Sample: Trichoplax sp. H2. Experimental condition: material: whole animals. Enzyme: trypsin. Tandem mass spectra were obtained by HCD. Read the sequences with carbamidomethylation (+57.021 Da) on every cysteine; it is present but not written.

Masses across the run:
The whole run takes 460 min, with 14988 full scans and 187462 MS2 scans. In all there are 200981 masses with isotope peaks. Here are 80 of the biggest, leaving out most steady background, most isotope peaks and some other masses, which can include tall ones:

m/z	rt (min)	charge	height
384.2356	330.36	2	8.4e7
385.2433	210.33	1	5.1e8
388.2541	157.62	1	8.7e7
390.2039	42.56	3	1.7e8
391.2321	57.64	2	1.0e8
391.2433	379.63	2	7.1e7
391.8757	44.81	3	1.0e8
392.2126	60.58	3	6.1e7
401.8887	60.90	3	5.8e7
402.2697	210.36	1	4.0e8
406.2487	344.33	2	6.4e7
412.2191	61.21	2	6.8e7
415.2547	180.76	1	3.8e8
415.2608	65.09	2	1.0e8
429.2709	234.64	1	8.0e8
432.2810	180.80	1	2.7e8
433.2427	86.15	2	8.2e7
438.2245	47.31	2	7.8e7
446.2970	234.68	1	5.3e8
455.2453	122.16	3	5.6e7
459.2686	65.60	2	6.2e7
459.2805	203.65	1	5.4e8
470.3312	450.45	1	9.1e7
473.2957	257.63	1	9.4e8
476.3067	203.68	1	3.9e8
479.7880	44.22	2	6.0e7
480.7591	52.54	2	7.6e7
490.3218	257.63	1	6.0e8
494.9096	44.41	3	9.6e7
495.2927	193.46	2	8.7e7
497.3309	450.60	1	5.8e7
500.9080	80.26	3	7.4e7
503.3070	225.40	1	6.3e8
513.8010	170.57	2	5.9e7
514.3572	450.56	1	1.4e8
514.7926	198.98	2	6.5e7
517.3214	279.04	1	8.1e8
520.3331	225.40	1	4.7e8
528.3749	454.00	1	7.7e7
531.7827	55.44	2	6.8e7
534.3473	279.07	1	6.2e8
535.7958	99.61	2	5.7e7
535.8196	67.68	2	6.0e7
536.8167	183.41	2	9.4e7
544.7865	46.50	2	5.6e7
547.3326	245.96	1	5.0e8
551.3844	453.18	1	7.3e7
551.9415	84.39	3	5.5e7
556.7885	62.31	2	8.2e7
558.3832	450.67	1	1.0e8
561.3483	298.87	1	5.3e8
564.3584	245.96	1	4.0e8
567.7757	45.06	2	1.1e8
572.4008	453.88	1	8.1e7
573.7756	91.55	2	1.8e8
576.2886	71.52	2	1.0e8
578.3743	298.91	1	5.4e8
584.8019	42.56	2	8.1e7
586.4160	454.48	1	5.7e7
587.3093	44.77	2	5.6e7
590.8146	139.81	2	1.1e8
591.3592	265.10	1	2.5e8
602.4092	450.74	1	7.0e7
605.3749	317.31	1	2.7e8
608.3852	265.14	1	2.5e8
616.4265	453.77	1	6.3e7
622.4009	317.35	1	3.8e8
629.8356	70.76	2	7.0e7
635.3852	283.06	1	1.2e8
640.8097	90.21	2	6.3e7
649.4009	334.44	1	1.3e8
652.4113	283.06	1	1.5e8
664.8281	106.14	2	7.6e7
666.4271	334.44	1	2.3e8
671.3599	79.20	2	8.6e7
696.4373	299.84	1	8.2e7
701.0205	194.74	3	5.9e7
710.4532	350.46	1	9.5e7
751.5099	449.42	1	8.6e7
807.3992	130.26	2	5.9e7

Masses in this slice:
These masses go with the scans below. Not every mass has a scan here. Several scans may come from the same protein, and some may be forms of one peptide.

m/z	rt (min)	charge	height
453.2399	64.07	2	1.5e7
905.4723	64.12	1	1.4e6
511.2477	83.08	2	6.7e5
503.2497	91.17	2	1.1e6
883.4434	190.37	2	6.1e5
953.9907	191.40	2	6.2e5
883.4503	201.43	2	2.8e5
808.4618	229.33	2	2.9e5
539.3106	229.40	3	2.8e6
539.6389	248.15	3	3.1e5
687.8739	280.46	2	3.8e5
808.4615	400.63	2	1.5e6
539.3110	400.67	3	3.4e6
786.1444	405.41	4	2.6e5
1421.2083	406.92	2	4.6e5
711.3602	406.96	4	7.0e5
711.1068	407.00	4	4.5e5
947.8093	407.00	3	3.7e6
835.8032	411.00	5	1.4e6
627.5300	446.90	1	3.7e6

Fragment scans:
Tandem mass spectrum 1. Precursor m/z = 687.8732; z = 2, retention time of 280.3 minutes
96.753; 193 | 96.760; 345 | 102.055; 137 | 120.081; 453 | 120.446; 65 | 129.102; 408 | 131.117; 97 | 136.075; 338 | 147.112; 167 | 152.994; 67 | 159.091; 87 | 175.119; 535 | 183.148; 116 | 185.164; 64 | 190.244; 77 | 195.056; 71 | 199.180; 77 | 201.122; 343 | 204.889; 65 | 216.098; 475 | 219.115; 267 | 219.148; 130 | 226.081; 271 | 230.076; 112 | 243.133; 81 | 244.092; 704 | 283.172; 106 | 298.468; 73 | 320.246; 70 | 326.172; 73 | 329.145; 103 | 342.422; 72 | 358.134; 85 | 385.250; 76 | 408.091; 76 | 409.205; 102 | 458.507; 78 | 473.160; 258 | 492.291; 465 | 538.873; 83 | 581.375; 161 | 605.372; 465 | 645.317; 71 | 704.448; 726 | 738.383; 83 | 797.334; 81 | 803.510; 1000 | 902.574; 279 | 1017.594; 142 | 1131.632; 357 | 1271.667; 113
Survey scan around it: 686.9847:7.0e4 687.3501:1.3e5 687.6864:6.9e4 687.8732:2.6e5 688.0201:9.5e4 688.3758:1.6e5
Possible sequences:
1. NENDVVVLGLFR [99%]
Protein: Protein disulfide-isomerase (TRIADDRAFT_52862, B3RMN2, Trichoplax adhaerens)
Fragment matches: {"175.119": "y1", "492.291": "y4", "605.372": "y5", "704.448": "y6", "803.510": "y7", "902.574": "y8", "1017.594": "y9", "1131.632": "y10", "244.092": "b2", "358.134": "b3", "473.160": "b4", "226.081": "b2-H2O", "216.098": "a2", "230.076": "int. ND", "329.145": "int. NDV", "102.055": "imm. E", "120.081": "imm. F"}

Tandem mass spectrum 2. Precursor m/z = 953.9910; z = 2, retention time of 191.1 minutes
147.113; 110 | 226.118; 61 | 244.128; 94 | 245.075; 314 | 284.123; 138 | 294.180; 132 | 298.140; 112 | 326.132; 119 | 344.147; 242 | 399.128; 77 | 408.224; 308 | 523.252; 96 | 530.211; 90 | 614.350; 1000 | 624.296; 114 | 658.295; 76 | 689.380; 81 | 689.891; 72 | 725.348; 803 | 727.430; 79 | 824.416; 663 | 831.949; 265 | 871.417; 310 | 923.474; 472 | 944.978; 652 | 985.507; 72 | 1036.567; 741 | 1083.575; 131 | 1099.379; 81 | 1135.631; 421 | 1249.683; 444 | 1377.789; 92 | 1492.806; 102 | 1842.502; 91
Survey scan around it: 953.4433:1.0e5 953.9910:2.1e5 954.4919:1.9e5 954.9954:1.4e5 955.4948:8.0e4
Possible sequences:
1. EDVADKNVLVVTTDNFK [99%]
Protein: Protein disulfide-isomerase (TRIADDRAFT_52862, B3RMN2, Trichoplax adhaerens)
Fragment matches: {"147.113": "y1", "294.180": "y2", "408.224": "y3", "523.252": "y4", "624.296": "y5", "725.348": "y6", "824.416": "y7", "923.474": "y8", "1036.567": "y9", "1135.631": "y10", "1249.683": "y11", "1377.789": "y12", "689.380": "y12²⁺", "1492.806": "y13", "831.949": "y15²⁺", "245.075": "b2", "344.147": "b3", "530.211": "b5", "658.295": "b6", "871.417": "b8", "1083.575": "b10", "326.132": "b3-H2O", "944.978": "prec-H2O²⁺", "244.128": "int. DK"}

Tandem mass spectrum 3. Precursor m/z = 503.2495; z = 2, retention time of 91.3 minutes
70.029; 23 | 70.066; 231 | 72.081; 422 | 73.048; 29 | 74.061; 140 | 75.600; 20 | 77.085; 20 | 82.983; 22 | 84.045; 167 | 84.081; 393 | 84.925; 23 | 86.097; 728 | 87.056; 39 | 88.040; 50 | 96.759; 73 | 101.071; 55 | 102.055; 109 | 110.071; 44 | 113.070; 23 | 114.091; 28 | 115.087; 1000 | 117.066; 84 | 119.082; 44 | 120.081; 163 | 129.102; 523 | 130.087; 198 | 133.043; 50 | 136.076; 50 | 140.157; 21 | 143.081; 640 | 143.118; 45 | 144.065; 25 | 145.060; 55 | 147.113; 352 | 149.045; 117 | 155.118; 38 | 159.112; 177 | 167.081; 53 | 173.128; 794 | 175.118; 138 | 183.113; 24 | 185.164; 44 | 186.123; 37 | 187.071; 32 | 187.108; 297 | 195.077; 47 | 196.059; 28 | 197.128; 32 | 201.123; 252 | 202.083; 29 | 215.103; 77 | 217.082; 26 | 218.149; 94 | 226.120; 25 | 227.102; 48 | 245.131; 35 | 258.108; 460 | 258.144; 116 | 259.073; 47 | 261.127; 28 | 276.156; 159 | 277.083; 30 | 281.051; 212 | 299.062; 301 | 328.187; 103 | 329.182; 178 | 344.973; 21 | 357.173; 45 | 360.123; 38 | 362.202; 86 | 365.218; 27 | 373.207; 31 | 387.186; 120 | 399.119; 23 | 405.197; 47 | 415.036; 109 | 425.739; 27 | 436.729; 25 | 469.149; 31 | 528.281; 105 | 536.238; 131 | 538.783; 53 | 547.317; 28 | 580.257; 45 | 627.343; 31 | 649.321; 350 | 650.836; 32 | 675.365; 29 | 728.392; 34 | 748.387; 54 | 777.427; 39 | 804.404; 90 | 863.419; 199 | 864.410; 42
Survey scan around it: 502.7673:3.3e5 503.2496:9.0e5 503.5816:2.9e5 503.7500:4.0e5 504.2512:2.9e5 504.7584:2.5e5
Possible sequences:
1. AADVLMEEK [99%]
Protein: Protein disulfide-isomerase (TRIADDRAFT_52862, B3RMN2, Trichoplax adhaerens)
Fragment matches: {"147.113": "y1", "276.156": "y2", "405.197": "y3", "536.238": "y4", "649.321": "y5", "748.387": "y6", "863.419": "y7", "143.081": "b2", "258.108": "b3", "357.173": "b4", "129.102": "y1-H2O", "130.087": "y1-NH3", "258.144": "y2-H2O", "387.186": "y3-H2O", "115.087": "a2", "329.182": "a4", "187.071": "int. AD", "187.108": "int. DV-CO", "215.103": "int. DV", "245.131": "int. LM", "328.187": "int. DVL", "72.081": "imm. V", "84.045": "imm. E-H2O", "84.081": "imm. K-NH3", "86.097": "imm. L/I", "88.040": "imm. D", "102.055": "imm. E"}

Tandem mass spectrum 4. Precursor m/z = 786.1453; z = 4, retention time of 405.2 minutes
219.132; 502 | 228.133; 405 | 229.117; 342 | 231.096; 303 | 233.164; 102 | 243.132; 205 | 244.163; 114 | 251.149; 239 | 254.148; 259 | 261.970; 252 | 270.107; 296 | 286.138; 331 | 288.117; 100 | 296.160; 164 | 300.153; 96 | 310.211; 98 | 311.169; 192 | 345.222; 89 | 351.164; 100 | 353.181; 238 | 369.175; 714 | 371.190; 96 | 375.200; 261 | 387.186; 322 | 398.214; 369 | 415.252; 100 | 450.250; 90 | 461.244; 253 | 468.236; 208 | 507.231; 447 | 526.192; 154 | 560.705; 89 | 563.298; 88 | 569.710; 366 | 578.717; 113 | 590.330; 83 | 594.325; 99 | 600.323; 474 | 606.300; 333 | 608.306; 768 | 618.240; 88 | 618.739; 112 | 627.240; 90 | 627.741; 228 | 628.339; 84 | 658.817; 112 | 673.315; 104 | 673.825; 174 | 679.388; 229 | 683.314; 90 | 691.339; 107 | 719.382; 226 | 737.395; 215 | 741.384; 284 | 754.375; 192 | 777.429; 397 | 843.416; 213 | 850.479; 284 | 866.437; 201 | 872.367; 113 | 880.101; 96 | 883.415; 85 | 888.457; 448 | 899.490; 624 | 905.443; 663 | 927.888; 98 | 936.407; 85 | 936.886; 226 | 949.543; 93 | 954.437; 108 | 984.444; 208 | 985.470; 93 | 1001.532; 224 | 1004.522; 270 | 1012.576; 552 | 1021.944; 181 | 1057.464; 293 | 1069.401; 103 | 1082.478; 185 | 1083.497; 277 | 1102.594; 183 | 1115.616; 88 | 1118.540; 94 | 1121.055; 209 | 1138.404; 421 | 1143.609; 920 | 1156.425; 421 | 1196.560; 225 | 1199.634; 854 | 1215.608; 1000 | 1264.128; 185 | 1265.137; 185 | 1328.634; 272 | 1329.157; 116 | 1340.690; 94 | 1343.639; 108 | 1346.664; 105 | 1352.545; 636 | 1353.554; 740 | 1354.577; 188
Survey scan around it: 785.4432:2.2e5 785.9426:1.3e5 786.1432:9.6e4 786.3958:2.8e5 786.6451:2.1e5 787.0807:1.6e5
Possible sequences:
1. VDATVESSLAQQHEVQGYPTLFFFKDGK [90%]
Protein: Protein disulfide-isomerase (TRIADDRAFT_52862, B3RMN2, Trichoplax adhaerens)
Fragment matches: {"594.325": "y5", "741.384": "y6", "888.457": "y7", "1001.532": "y8", "1102.594": "y9", "1199.634": "y10", "600.323": "y10²⁺", "1264.128": "y22²⁺", "1328.634": "y23²⁺", "286.138": "b3", "387.186": "b4", "369.175": "b4-H2O", "468.236": "b5-H2O", "1118.540": "b21-H2O²⁺"}

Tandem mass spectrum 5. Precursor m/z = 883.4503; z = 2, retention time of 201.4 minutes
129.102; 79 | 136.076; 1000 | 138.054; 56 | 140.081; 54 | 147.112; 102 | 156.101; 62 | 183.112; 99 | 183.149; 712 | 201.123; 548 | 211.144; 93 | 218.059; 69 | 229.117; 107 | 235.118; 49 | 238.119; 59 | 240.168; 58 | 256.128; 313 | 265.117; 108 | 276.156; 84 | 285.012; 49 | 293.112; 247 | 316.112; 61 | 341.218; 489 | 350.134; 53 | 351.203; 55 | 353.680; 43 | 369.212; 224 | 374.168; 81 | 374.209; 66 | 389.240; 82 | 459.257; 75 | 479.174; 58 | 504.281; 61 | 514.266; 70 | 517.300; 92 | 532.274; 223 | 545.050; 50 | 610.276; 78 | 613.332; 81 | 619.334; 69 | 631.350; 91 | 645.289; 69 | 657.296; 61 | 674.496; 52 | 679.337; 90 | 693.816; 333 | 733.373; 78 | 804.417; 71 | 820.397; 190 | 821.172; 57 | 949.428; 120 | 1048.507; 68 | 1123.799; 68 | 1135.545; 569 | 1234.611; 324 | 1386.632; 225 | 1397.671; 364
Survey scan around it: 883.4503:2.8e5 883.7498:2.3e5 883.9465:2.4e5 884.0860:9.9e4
Possible sequences:
1. TGPIYVSVESSEQLEK [99%]
Protein: Protein disulfide-isomerase (TRIADDRAFT_52862, B3RMN2, Trichoplax adhaerens)
Fragment matches: {"147.112": "y1", "276.156": "y2", "389.240": "y3", "517.300": "y4", "733.373": "y6", "820.397": "y7", "1048.507": "y9", "1135.545": "y10", "1234.611": "y11", "1397.671": "y12", "804.417": "y14²⁺", "256.128": "b3", "369.212": "b4", "532.274": "b5", "631.350": "b6", "129.102": "y1-H2O", "238.119": "b3-H2O", "351.203": "b4-H2O", "514.266": "b5-H2O", "613.332": "b6-H2O", "341.218": "a4", "504.281": "a5", "183.149": "int. PI-CO", "201.123": "int. VE-CO", "211.144": "int. PI", "229.117": "int. VE", "374.209": "int. PIY", "136.076": "imm. Y"}

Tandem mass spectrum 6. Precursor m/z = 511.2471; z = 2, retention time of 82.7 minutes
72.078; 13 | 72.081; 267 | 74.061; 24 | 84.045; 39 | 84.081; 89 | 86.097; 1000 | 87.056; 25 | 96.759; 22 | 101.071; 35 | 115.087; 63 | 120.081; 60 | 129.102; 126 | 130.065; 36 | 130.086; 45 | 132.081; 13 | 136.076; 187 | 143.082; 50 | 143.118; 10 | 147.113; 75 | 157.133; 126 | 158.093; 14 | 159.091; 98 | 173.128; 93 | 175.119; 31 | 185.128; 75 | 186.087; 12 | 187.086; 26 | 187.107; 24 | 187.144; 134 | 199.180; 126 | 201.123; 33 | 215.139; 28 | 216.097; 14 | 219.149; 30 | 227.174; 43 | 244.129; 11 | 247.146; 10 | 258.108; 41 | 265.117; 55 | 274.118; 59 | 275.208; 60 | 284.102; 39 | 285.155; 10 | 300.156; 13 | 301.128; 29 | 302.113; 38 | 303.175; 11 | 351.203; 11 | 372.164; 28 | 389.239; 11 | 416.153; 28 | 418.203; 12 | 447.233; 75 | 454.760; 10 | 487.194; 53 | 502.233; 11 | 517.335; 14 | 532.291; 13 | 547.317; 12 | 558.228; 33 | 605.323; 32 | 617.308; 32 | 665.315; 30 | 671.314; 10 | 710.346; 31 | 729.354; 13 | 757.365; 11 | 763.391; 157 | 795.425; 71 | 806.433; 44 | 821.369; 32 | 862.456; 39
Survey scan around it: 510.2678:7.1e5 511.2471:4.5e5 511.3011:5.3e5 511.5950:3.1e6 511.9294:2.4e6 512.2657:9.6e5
Relative to scan 3, the neutral mass is about 16.00 Da heavier. The peaks in common include scan 3's b2, b3 and y1. Moved by the same mass: scan 3's y5 to 665.315.
Possible sequences:
1. AADVLM[+15.9949]EEK [98%]
Protein: Protein disulfide-isomerase (TRIADDRAFT_52862, B3RMN2, Trichoplax adhaerens)
Fragment matches: {"147.113": "y1", "665.315": "y5", "143.082": "b2", "258.108": "b3", "617.308": "b6", "129.102": "y1-H2O", "130.086": "y1-NH3", "115.087": "a2", "502.233": "prec-H2O²⁺", "72.081": "imm. V", "84.045": "imm. E-H2O", "84.081": "imm. K-NH3", "86.097": "imm. L/I"}

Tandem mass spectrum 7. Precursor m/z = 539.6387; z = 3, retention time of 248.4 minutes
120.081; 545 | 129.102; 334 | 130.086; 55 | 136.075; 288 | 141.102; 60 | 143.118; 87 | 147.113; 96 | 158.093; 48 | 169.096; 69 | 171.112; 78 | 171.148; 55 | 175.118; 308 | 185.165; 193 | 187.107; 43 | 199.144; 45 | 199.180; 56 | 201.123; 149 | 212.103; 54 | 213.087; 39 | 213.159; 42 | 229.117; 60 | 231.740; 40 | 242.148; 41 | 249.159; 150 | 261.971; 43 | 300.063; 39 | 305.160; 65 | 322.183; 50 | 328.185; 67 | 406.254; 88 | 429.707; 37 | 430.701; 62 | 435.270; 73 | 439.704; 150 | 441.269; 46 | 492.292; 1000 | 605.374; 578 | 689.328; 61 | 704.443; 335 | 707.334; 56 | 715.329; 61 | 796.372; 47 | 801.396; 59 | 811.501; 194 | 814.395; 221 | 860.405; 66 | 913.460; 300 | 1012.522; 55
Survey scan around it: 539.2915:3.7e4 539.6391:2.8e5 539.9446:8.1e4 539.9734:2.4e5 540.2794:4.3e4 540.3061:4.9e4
Possible sequences:
1. LKN[+0.9840]ENDVVVLGLFR [50%]
2. LKNEN[+0.9840]DVVVLGLFR [45%]
Protein: Protein disulfide-isomerase (TRIADDRAFT_52862, B3RMN2, Trichoplax adhaerens)
Fragment matches for the first candidate: {"175.118": "y1", "322.183": "y2", "435.270": "y3", "492.292": "y4", "605.374": "y5", "704.443": "y6", "715.329": "b6", "814.395": "b7", "913.460": "b8", "1012.522": "b9", "158.093": "y1-NH3", "305.160": "y2-NH3", "143.118": "int. LG-CO", "171.112": "int. LG", "171.148": "int. VV-CO", "185.165": "int. VL-CO", "199.144": "int. VV", "213.159": "int. VL", "120.081": "imm. F"}

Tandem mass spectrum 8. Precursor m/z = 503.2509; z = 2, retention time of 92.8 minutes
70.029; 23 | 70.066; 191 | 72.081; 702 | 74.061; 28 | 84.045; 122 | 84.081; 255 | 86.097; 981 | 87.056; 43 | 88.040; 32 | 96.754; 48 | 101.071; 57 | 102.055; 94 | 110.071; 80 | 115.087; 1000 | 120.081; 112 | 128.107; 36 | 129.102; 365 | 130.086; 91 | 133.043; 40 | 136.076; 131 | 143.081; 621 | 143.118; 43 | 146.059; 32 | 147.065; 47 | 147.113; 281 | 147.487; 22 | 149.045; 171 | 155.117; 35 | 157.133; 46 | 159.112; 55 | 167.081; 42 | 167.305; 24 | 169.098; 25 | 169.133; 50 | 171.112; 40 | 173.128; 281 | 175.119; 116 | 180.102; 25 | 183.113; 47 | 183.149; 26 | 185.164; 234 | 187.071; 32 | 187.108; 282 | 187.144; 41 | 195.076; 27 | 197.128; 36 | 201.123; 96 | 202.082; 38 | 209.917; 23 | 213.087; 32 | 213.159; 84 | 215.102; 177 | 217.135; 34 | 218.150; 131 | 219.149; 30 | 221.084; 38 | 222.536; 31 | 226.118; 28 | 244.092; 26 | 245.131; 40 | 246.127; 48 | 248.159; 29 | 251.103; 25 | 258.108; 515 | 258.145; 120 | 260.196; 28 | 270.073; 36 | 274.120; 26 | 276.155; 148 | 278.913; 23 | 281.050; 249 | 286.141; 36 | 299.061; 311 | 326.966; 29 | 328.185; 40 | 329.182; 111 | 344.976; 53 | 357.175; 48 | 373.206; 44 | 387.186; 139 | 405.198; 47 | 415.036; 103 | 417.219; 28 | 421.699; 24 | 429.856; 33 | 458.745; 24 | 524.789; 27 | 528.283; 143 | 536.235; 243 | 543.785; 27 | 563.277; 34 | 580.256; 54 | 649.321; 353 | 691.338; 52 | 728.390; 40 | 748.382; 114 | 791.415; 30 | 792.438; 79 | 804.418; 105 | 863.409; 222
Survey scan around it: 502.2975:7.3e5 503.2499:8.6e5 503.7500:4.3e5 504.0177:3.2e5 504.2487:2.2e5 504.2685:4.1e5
The same precursor as scan 3, but 2 min later. Recurring here: that scan's b4, y1, y2, y3, y4, y5, y6 and y7.
Possible sequences:
1. AADVLMEEK [99%]
Protein: Protein disulfide-isomerase (TRIADDRAFT_52862, B3RMN2, Trichoplax adhaerens)
Fragment matches: {"147.113": "y1", "276.155": "y2", "405.198": "y3", "536.235": "y4", "649.321": "y5", "748.382": "y6", "863.409": "y7", "143.081": "b2", "258.108": "b3", "357.175": "b4", "129.102": "y1-H2O", "130.086": "y1-NH3", "258.145": "y2-H2O", "387.186": "y3-H2O", "115.087": "a2", "329.182": "a4", "185.164": "int. VL-CO", "187.071": "int. AD", "187.108": "int. DV-CO", "213.159": "int. VL", "215.102": "int. DV", "217.135": "int. LM-CO", "245.131": "int. LM", "286.141": "int. ADV", "328.185": "int. DVL", "72.081": "imm. V", "84.045": "imm. E-H2O", "84.081": "imm. K-NH3", "86.097": "imm. L/I", "88.040": "imm. D", "102.055": "imm. E"}

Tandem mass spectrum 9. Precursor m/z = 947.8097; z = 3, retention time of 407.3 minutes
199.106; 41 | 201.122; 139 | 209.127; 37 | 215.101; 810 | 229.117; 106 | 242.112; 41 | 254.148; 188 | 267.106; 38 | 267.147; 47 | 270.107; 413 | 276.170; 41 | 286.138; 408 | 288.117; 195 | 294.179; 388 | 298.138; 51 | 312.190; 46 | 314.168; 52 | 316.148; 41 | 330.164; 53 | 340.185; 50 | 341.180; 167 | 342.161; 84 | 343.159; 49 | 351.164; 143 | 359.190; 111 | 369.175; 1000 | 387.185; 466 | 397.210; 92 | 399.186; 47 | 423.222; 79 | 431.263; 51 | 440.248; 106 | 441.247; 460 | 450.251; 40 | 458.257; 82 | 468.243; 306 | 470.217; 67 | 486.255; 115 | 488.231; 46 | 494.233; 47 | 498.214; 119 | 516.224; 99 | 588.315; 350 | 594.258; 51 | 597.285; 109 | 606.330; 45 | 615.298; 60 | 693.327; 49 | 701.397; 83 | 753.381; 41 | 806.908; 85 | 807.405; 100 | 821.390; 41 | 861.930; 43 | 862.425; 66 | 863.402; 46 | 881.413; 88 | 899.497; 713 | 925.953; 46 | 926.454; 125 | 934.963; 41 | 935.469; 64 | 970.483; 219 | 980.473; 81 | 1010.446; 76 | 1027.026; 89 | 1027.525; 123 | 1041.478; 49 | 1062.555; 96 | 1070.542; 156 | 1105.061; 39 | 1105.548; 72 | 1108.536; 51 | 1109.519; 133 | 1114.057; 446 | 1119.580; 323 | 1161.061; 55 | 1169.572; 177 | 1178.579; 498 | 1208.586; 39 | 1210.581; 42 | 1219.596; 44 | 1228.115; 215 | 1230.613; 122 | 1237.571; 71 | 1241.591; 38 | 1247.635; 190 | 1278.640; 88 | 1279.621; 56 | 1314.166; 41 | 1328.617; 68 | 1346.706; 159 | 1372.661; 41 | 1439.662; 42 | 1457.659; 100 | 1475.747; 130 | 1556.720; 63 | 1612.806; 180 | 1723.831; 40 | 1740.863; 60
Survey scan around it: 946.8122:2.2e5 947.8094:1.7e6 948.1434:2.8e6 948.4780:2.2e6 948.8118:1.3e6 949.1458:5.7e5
Against scan 4, the neutral mass is about 300.14 Da lighter. The peaks in common include scan 4's b3 and b4. Moved by the same mass: scan 4's y5 to 294.179 (y2 here), y6 to 441.247 (y3 here), y7 to 588.315 (y4 here), y8 to 701.397 (y5 here), y10 to 899.497 (y7 here).
Possible sequences:
1. VDATVESSLAQQHEVQGYPTLFFFK [99%]
Protein: Protein disulfide-isomerase (TRIADDRAFT_52862, B3RMN2, Trichoplax adhaerens)
Fragment matches: {"294.179": "y2", "441.247": "y3", "588.315": "y4", "701.397": "y5", "899.497": "y7", "450.251": "y7²⁺", "1062.555": "y8", "1119.580": "y9", "1247.635": "y10", "1346.706": "y11", "1475.747": "y12", "1612.806": "y13", "806.908": "y13²⁺", "1740.863": "y14", "934.963": "y15²⁺", "970.483": "y16²⁺", "1027.026": "y17²⁺", "1070.542": "y18²⁺", "1114.057": "y19²⁺", "1178.579": "y20²⁺", "1228.115": "y21²⁺", "1278.640": "y22²⁺", "215.101": "b2", "286.138": "b3", "387.185": "b4", "486.255": "b5", "615.298": "b6", "276.170": "y2-H2O", "1230.613": "y10-NH3", "1723.831": "y14-NH3", "861.930": "y14-H2O²⁺", "862.425": "y14-NH3²⁺", "925.953": "y15-H2O²⁺", "926.454": "y15-NH3²⁺", "1105.548": "y19-NH3²⁺", "1169.572": "y20-H2O²⁺", "1219.596": "y21-NH3²⁺", "369.175": "b4-H2O", "468.243": "b5-H2O", "597.285": "b6-H2O", "881.413": "b17-H2O²⁺", "359.190": "a4", "458.257": "a5", "199.106": "int. PT", "201.122": "int. TV", "229.117": "int. VE", "267.106": "int. HE", "270.107": "int. DAT-H2O", "288.117": "int. DAT", "298.138": "int. VES-H2O", "312.190": "int. PTL", "316.148": "int. VES", "330.164": "int. TVE", "494.233": "int. QHEV", "807.405": "y13²⁺ isotope", "935.469": "y15²⁺ isotope", "1027.525": "y17²⁺ isotope"}

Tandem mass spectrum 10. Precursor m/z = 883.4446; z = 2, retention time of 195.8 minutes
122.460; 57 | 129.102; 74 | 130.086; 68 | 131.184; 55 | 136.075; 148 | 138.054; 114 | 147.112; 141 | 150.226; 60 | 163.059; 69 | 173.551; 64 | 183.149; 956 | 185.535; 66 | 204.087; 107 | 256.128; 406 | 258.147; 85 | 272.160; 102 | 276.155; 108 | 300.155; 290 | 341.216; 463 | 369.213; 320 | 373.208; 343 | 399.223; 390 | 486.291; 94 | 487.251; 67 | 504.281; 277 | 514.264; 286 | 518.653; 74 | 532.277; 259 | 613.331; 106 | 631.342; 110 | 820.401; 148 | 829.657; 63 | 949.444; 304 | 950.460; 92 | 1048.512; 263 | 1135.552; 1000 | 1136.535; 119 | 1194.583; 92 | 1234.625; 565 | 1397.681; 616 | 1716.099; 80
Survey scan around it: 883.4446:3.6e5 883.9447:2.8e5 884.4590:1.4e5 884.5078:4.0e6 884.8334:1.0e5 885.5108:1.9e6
The same precursor as scan 5, but 6 min earlier. The peaks in common include that scan's b6, y1, y2, y7, y9, y10, y11 and y12.
Possible sequences:
1. TGPIYVSVESSEQLEK [99%]
Protein: Protein disulfide-isomerase (TRIADDRAFT_52862, B3RMN2, Trichoplax adhaerens)
Fragment matches: {"147.112": "y1", "276.155": "y2", "820.401": "y7", "949.444": "y8", "1048.512": "y9", "1135.552": "y10", "1234.625": "y11", "1397.681": "y12", "256.128": "b3", "369.213": "b4", "532.277": "b5", "631.342": "b6", "129.102": "y1-H2O", "130.086": "y1-NH3", "258.147": "y2-H2O", "514.264": "b5-H2O", "613.331": "b6-H2O", "341.216": "a4", "504.281": "a5", "136.075": "imm. Y"}

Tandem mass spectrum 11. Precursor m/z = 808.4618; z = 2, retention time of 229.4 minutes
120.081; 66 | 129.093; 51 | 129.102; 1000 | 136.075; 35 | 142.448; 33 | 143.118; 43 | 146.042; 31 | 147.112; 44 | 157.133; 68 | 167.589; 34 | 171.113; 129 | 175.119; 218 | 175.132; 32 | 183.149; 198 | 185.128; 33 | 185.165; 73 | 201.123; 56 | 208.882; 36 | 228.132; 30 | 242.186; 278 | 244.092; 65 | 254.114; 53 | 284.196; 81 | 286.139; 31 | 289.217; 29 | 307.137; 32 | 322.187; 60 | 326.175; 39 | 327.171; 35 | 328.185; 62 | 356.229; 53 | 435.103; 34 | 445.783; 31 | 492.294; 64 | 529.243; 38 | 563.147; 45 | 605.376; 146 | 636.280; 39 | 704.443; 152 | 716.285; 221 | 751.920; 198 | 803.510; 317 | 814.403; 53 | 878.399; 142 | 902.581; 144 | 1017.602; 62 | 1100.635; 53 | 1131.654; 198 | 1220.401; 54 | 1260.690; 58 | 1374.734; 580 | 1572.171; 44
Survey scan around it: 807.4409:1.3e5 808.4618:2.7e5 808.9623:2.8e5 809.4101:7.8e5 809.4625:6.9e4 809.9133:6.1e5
Against scan 1, this peptide measures about 241.18 Da heavier. Shared peaks include that scan's y1, y4, y5, y6, y7, y8, y9 and y10.
Possible sequences:
1. LKNENDVVVLGLFR [99%]
Protein: Protein disulfide-isomerase (TRIADDRAFT_52862, B3RMN2, Trichoplax adhaerens)
Fragment matches: {"175.119": "y1", "322.187": "y2", "492.294": "y4", "605.376": "y5", "704.443": "y6", "803.510": "y7", "902.581": "y8", "1017.602": "y9", "1131.654": "y10", "1260.690": "y11", "1374.734": "y12", "751.920": "y13²⁺", "242.186": "b2", "356.229": "b3", "143.118": "int. LG-CO", "171.113": "int. LG", "244.092": "int. NE", "284.196": "int. LGL", "120.081": "imm. F"}

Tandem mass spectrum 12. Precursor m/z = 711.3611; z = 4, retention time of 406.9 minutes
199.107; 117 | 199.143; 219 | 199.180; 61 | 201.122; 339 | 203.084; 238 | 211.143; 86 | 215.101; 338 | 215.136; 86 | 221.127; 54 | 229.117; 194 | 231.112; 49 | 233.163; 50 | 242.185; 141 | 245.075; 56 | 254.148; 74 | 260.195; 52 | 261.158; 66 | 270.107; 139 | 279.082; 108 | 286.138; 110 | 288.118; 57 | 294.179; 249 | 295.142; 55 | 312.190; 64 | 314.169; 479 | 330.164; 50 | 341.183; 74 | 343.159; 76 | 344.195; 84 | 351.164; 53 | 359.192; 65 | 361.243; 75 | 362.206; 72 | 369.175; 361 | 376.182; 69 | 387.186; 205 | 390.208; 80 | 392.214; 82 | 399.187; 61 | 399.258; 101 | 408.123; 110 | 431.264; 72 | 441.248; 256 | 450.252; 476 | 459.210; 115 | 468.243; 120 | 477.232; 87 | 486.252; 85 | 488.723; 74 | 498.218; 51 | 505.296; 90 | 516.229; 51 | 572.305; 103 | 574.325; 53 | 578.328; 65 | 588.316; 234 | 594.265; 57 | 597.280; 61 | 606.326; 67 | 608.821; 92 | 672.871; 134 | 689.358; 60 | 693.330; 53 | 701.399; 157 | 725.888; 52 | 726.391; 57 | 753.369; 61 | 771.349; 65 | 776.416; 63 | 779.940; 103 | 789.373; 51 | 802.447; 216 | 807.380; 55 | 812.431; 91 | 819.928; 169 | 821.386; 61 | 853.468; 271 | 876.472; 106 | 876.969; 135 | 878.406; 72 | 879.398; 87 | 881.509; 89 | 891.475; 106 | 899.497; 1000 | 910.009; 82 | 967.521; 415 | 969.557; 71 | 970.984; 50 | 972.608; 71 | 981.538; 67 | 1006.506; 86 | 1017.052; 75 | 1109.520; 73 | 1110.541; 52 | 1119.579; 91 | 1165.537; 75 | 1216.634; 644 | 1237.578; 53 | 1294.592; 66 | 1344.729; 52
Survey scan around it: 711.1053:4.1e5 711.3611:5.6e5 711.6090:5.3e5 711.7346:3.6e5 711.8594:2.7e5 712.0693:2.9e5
Possible sequences:
1. VDATVESSLAQQHEVQGYPTLFFFK isolated at M+1 [95%]
Protein: Protein disulfide-isomerase (TRIADDRAFT_52862, B3RMN2, Trichoplax adhaerens)
Fragment matches: {"294.179": "y2", "441.248": "y3", "221.127": "y3²⁺", "588.316": "y4", "701.399": "y5", "802.447": "y6", "899.497": "y7", "450.252": "y7²⁺", "1119.579": "y9", "215.101": "b2", "286.138": "b3", "387.186": "b4", "486.252": "b5", "369.175": "b4-H2O", "468.243": "b5-H2O", "597.280": "b6-H2O", "771.349": "b8-H2O", "359.192": "a4", "270.107": "int. DAT-H2O", "288.118": "int. DAT", "312.190": "int. PTL", "330.164": "int. TVE", "344.195": "int. TLF-H2O", "362.206": "int. TLF", "606.326": "int. PTLFF"}

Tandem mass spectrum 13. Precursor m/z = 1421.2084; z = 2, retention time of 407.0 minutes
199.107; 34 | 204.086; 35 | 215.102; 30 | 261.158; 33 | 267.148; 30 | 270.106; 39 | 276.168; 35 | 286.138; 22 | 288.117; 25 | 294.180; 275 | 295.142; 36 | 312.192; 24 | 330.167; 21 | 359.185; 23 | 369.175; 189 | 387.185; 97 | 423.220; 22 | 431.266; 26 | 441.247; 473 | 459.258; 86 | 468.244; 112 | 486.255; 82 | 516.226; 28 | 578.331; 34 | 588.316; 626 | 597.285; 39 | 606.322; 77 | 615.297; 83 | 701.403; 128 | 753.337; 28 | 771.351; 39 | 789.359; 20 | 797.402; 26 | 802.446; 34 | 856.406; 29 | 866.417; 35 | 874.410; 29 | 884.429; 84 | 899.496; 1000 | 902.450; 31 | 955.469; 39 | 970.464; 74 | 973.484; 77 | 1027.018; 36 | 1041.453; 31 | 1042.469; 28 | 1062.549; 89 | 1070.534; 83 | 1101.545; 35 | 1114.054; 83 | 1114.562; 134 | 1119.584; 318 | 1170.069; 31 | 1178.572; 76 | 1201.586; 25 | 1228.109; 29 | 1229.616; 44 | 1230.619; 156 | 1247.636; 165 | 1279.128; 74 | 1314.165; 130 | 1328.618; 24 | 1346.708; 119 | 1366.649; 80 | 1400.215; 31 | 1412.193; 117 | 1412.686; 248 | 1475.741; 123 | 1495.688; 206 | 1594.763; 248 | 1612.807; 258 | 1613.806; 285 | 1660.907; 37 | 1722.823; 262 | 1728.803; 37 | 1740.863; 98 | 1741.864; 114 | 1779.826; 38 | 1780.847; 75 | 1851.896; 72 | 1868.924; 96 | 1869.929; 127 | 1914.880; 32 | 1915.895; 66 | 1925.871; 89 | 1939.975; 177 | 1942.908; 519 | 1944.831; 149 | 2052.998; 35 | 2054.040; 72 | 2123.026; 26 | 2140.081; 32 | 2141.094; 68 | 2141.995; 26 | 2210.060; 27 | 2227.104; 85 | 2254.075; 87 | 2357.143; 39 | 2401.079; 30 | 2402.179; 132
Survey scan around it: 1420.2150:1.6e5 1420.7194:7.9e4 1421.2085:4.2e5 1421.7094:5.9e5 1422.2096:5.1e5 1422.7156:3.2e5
Same neutral mass as scan 9, in a different charge state and at about the same time. Recurring here: scan 9's y12, y13, y14, y17²⁺, y18²⁺, y19²⁺, y20²⁺ and y21²⁺.
Possible sequences:
1. VDATVESSLAQQHEVQGYPTLFFFK [99%]
Protein: Protein disulfide-isomerase (TRIADDRAFT_52862, B3RMN2, Trichoplax adhaerens)
Fragment matches: {"294.180": "y2", "441.247": "y3", "588.316": "y4", "701.403": "y5", "802.446": "y6", "899.496": "y7", "1062.549": "y8", "1119.584": "y9", "1247.636": "y10", "1346.708": "y11", "1475.741": "y12", "1612.807": "y13", "1740.863": "y14", "1868.924": "y15", "1939.975": "y16", "1027.018": "y17²⁺", "2140.081": "y18", "1070.534": "y18²⁺", "2227.104": "y19", "1114.054": "y19²⁺", "1178.572": "y20²⁺", "1228.109": "y21²⁺", "1314.165": "y23²⁺", "215.102": "b2", "286.138": "b3", "387.185": "b4", "486.255": "b5", "615.297": "b6", "789.359": "b8", "902.450": "b9", "973.484": "b10", "1101.545": "b11", "1366.649": "b13", "1495.688": "b14", "1594.763": "b15", "1722.823": "b16", "1779.826": "b17", "1942.908": "b18", "2254.075": "b21", "276.168": "y2-H2O", "1230.619": "y10-NH3", "1851.896": "y15-NH3", "2210.060": "y19-NH3", "1170.069": "y20-NH3²⁺", "369.175": "b4-H2O", "468.244": "b5-H2O", "597.285": "b6-H2O", "771.351": "b8-H2O", "884.429": "b9-H2O", "955.469": "b10-H2O", "1925.871": "b18-NH3", "2123.026": "b20-H2O", "1412.193": "prec-H2O²⁺", "1412.686": "prec-NH3²⁺", "199.107": "int. PT", "261.158": "int. LF", "267.148": "int. FF-CO", "270.106": "int. DAT-H2O", "288.117": "int. DAT", "295.142": "int. FF", "312.192": "int. PTL", "459.258": "int. PTLF", "606.322": "int. PTLFF", "1114.562": "y19²⁺ isotope", "1613.806": "y13 isotope", "1741.864": "y14 isotope", "1869.929": "y15 isotope", "2141.094": "y18 isotope"}

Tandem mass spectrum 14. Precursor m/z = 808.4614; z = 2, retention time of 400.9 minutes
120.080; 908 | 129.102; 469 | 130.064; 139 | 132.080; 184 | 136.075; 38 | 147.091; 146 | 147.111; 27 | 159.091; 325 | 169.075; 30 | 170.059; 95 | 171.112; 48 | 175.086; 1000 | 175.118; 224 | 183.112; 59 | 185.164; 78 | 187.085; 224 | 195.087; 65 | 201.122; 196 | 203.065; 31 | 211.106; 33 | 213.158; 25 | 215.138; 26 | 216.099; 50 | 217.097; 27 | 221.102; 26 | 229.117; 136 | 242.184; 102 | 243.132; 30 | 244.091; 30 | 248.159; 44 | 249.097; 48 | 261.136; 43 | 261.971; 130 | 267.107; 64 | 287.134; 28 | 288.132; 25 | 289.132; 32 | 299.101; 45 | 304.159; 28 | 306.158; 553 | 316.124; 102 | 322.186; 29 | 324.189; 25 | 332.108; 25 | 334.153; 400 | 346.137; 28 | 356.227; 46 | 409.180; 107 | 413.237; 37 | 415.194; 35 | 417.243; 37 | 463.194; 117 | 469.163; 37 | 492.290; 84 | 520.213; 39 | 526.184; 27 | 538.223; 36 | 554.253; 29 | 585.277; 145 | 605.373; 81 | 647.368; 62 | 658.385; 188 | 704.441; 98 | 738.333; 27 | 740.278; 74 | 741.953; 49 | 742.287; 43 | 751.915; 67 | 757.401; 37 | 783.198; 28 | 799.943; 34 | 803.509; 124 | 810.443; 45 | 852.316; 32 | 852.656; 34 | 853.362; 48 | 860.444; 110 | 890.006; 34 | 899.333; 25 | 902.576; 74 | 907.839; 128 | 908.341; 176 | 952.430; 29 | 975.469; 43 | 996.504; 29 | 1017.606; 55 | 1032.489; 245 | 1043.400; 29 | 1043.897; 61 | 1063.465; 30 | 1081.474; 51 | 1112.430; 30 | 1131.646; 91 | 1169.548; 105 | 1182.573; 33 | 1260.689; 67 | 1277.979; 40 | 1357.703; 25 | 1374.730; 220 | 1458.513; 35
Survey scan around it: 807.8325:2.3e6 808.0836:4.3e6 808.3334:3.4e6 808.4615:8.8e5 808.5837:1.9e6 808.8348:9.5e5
Same precursor as scan 11, but 172 min later. Recurring here: scan 11's y6, y7, y8, y9, y10, y11, y12 and y13²⁺.
Possible sequences:
1. LKNENDVVVLGLFR [99%]
Protein: Protein disulfide-isomerase (TRIADDRAFT_52862, B3RMN2, Trichoplax adhaerens)
Fragment matches: {"175.118": "y1", "322.186": "y2", "492.290": "y4", "605.373": "y5", "704.441": "y6", "803.509": "y7", "902.576": "y8", "1017.606": "y9", "1131.646": "y10", "1260.689": "y11", "1374.730": "y12", "751.915": "y13²⁺", "242.184": "b2", "356.227": "b3", "1357.703": "y12-NH3", "799.943": "prec-NH3²⁺", "413.237": "int. DVVV", "120.080": "imm. F"}

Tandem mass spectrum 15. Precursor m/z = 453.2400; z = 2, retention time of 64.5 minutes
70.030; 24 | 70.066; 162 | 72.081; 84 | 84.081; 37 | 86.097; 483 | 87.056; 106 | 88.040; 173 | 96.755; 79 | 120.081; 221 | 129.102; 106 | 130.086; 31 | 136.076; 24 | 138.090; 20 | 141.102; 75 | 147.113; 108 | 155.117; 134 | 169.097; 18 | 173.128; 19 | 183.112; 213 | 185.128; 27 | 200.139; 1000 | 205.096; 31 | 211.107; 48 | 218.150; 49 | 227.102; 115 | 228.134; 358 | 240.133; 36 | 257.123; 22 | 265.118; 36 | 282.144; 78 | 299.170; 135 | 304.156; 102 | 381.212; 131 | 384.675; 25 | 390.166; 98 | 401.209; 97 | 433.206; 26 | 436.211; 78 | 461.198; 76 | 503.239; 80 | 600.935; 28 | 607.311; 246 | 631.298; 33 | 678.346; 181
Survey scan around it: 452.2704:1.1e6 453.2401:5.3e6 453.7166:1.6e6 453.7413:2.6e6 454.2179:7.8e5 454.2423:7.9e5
Possible sequences:
1. NLAPEYAK [99%]
Protein: Protein disulfide-isomerase (TRIADDRAFT_52862, B3RMN2, Trichoplax adhaerens)
Fragment matches: {"147.113": "y1", "218.150": "y2", "381.212": "y3", "607.311": "y5", "304.156": "y5²⁺", "678.346": "y6", "228.134": "b2", "299.170": "b3", "129.102": "y1-H2O", "130.086": "y1-NH3", "211.107": "b2-NH3", "282.144": "b3-NH3", "87.056": "a1", "200.139": "a2", "141.102": "int. AP-CO", "169.097": "int. AP", "185.128": "int. LA", "227.102": "int. PE", "390.166": "int. PEY", "70.066": "imm. P", "84.081": "imm. K-NH3", "86.097": "imm. L/I", "136.076": "imm. Y"}

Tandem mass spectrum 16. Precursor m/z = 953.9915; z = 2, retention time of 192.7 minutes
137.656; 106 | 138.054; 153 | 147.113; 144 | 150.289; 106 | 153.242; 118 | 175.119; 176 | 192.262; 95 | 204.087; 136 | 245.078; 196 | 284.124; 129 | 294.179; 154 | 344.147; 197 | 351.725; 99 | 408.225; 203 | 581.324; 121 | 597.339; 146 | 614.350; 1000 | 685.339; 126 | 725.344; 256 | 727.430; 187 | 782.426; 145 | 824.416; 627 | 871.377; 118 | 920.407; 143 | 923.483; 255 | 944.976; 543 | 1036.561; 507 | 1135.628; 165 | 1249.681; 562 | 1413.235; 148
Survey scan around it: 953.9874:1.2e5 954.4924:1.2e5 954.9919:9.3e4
Same precursor as scan 2, but 2 min later. Shared peaks include scan 2's y2, y3, y6, y7, y8, y9, y10 and y11.
Possible sequences:
1. EDVADKNVLVVTTDNFK [99%]
Protein: Protein disulfide-isomerase (TRIADDRAFT_52862, B3RMN2, Trichoplax adhaerens)
Fragment matches: {"147.113": "y1", "294.179": "y2", "408.225": "y3", "725.344": "y6", "824.416": "y7", "923.483": "y8", "1036.561": "y9", "1135.628": "y10", "1249.681": "y11", "782.426": "y14²⁺", "245.078": "b2", "344.147": "b3", "944.976": "prec-H2O²⁺"}

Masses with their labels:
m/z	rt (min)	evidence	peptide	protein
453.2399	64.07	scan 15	NLAPEYAK	Protein disulfide-isomerase (B3RMN2)
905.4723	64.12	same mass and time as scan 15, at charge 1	NLAPEYAK	Protein disulfide-isomerase (B3RMN2)
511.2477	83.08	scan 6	AADVLM[+15.9949]EEK	Protein disulfide-isomerase (B3RMN2)
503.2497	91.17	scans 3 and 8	AADVLMEEK	Protein disulfide-isomerase (B3RMN2)
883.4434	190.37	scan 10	TGPIYVSVESSEQLEK	Protein disulfide-isomerase (B3RMN2)
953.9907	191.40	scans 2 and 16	EDVADKNVLVVTTDNFK	Protein disulfide-isomerase (B3RMN2)
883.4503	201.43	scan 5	TGPIYVSVESSEQLEK	Protein disulfide-isomerase (B3RMN2)
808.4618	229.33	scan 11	LKNENDVVVLGLFR	Protein disulfide-isomerase (B3RMN2)
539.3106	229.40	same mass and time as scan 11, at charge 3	LKNENDVVVLGLFR	Protein disulfide-isomerase (B3RMN2)
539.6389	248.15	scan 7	LKN[+0.9840]ENDVVVLGLFR (site uncertain)	Protein disulfide-isomerase (B3RMN2)
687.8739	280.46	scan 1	NENDVVVLGLFR	Protein disulfide-isomerase (B3RMN2)
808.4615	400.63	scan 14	LKNENDVVVLGLFR	Protein disulfide-isomerase (B3RMN2)
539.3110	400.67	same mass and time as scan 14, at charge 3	LKNENDVVVLGLFR	Protein disulfide-isomerase (B3RMN2)
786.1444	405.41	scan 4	VDATVESSLAQQHEVQGYPTLFFFKDGK	Protein disulfide-isomerase (B3RMN2)
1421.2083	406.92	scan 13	VDATVESSLAQQHEVQGYPTLFFFK	Protein disulfide-isomerase (B3RMN2)
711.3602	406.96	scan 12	VDATVESSLAQQHEVQGYPTLFFFK isolated at M+1	Protein disulfide-isomerase (B3RMN2)
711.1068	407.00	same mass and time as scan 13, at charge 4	VDATVESSLAQQHEVQGYPTLFFFK	Protein disulfide-isomerase (B3RMN2)
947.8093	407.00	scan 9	VDATVESSLAQQHEVQGYPTLFFFK	Protein disulfide-isomerase (B3RMN2)
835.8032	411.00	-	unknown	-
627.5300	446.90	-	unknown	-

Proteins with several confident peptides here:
- Scans 1, 2, 3, 4, 5, 6, 7, 8, 9, 10, 11, 12, 13, 14, 15 and 16: 8 peptides of Protein disulfide-isomerase (TRIADDRAFT_52862, B3RMN2, Trichoplax adhaerens). These scans cover residues 3-19, 42-58, 66-93 and 114-143 of its 491 residues.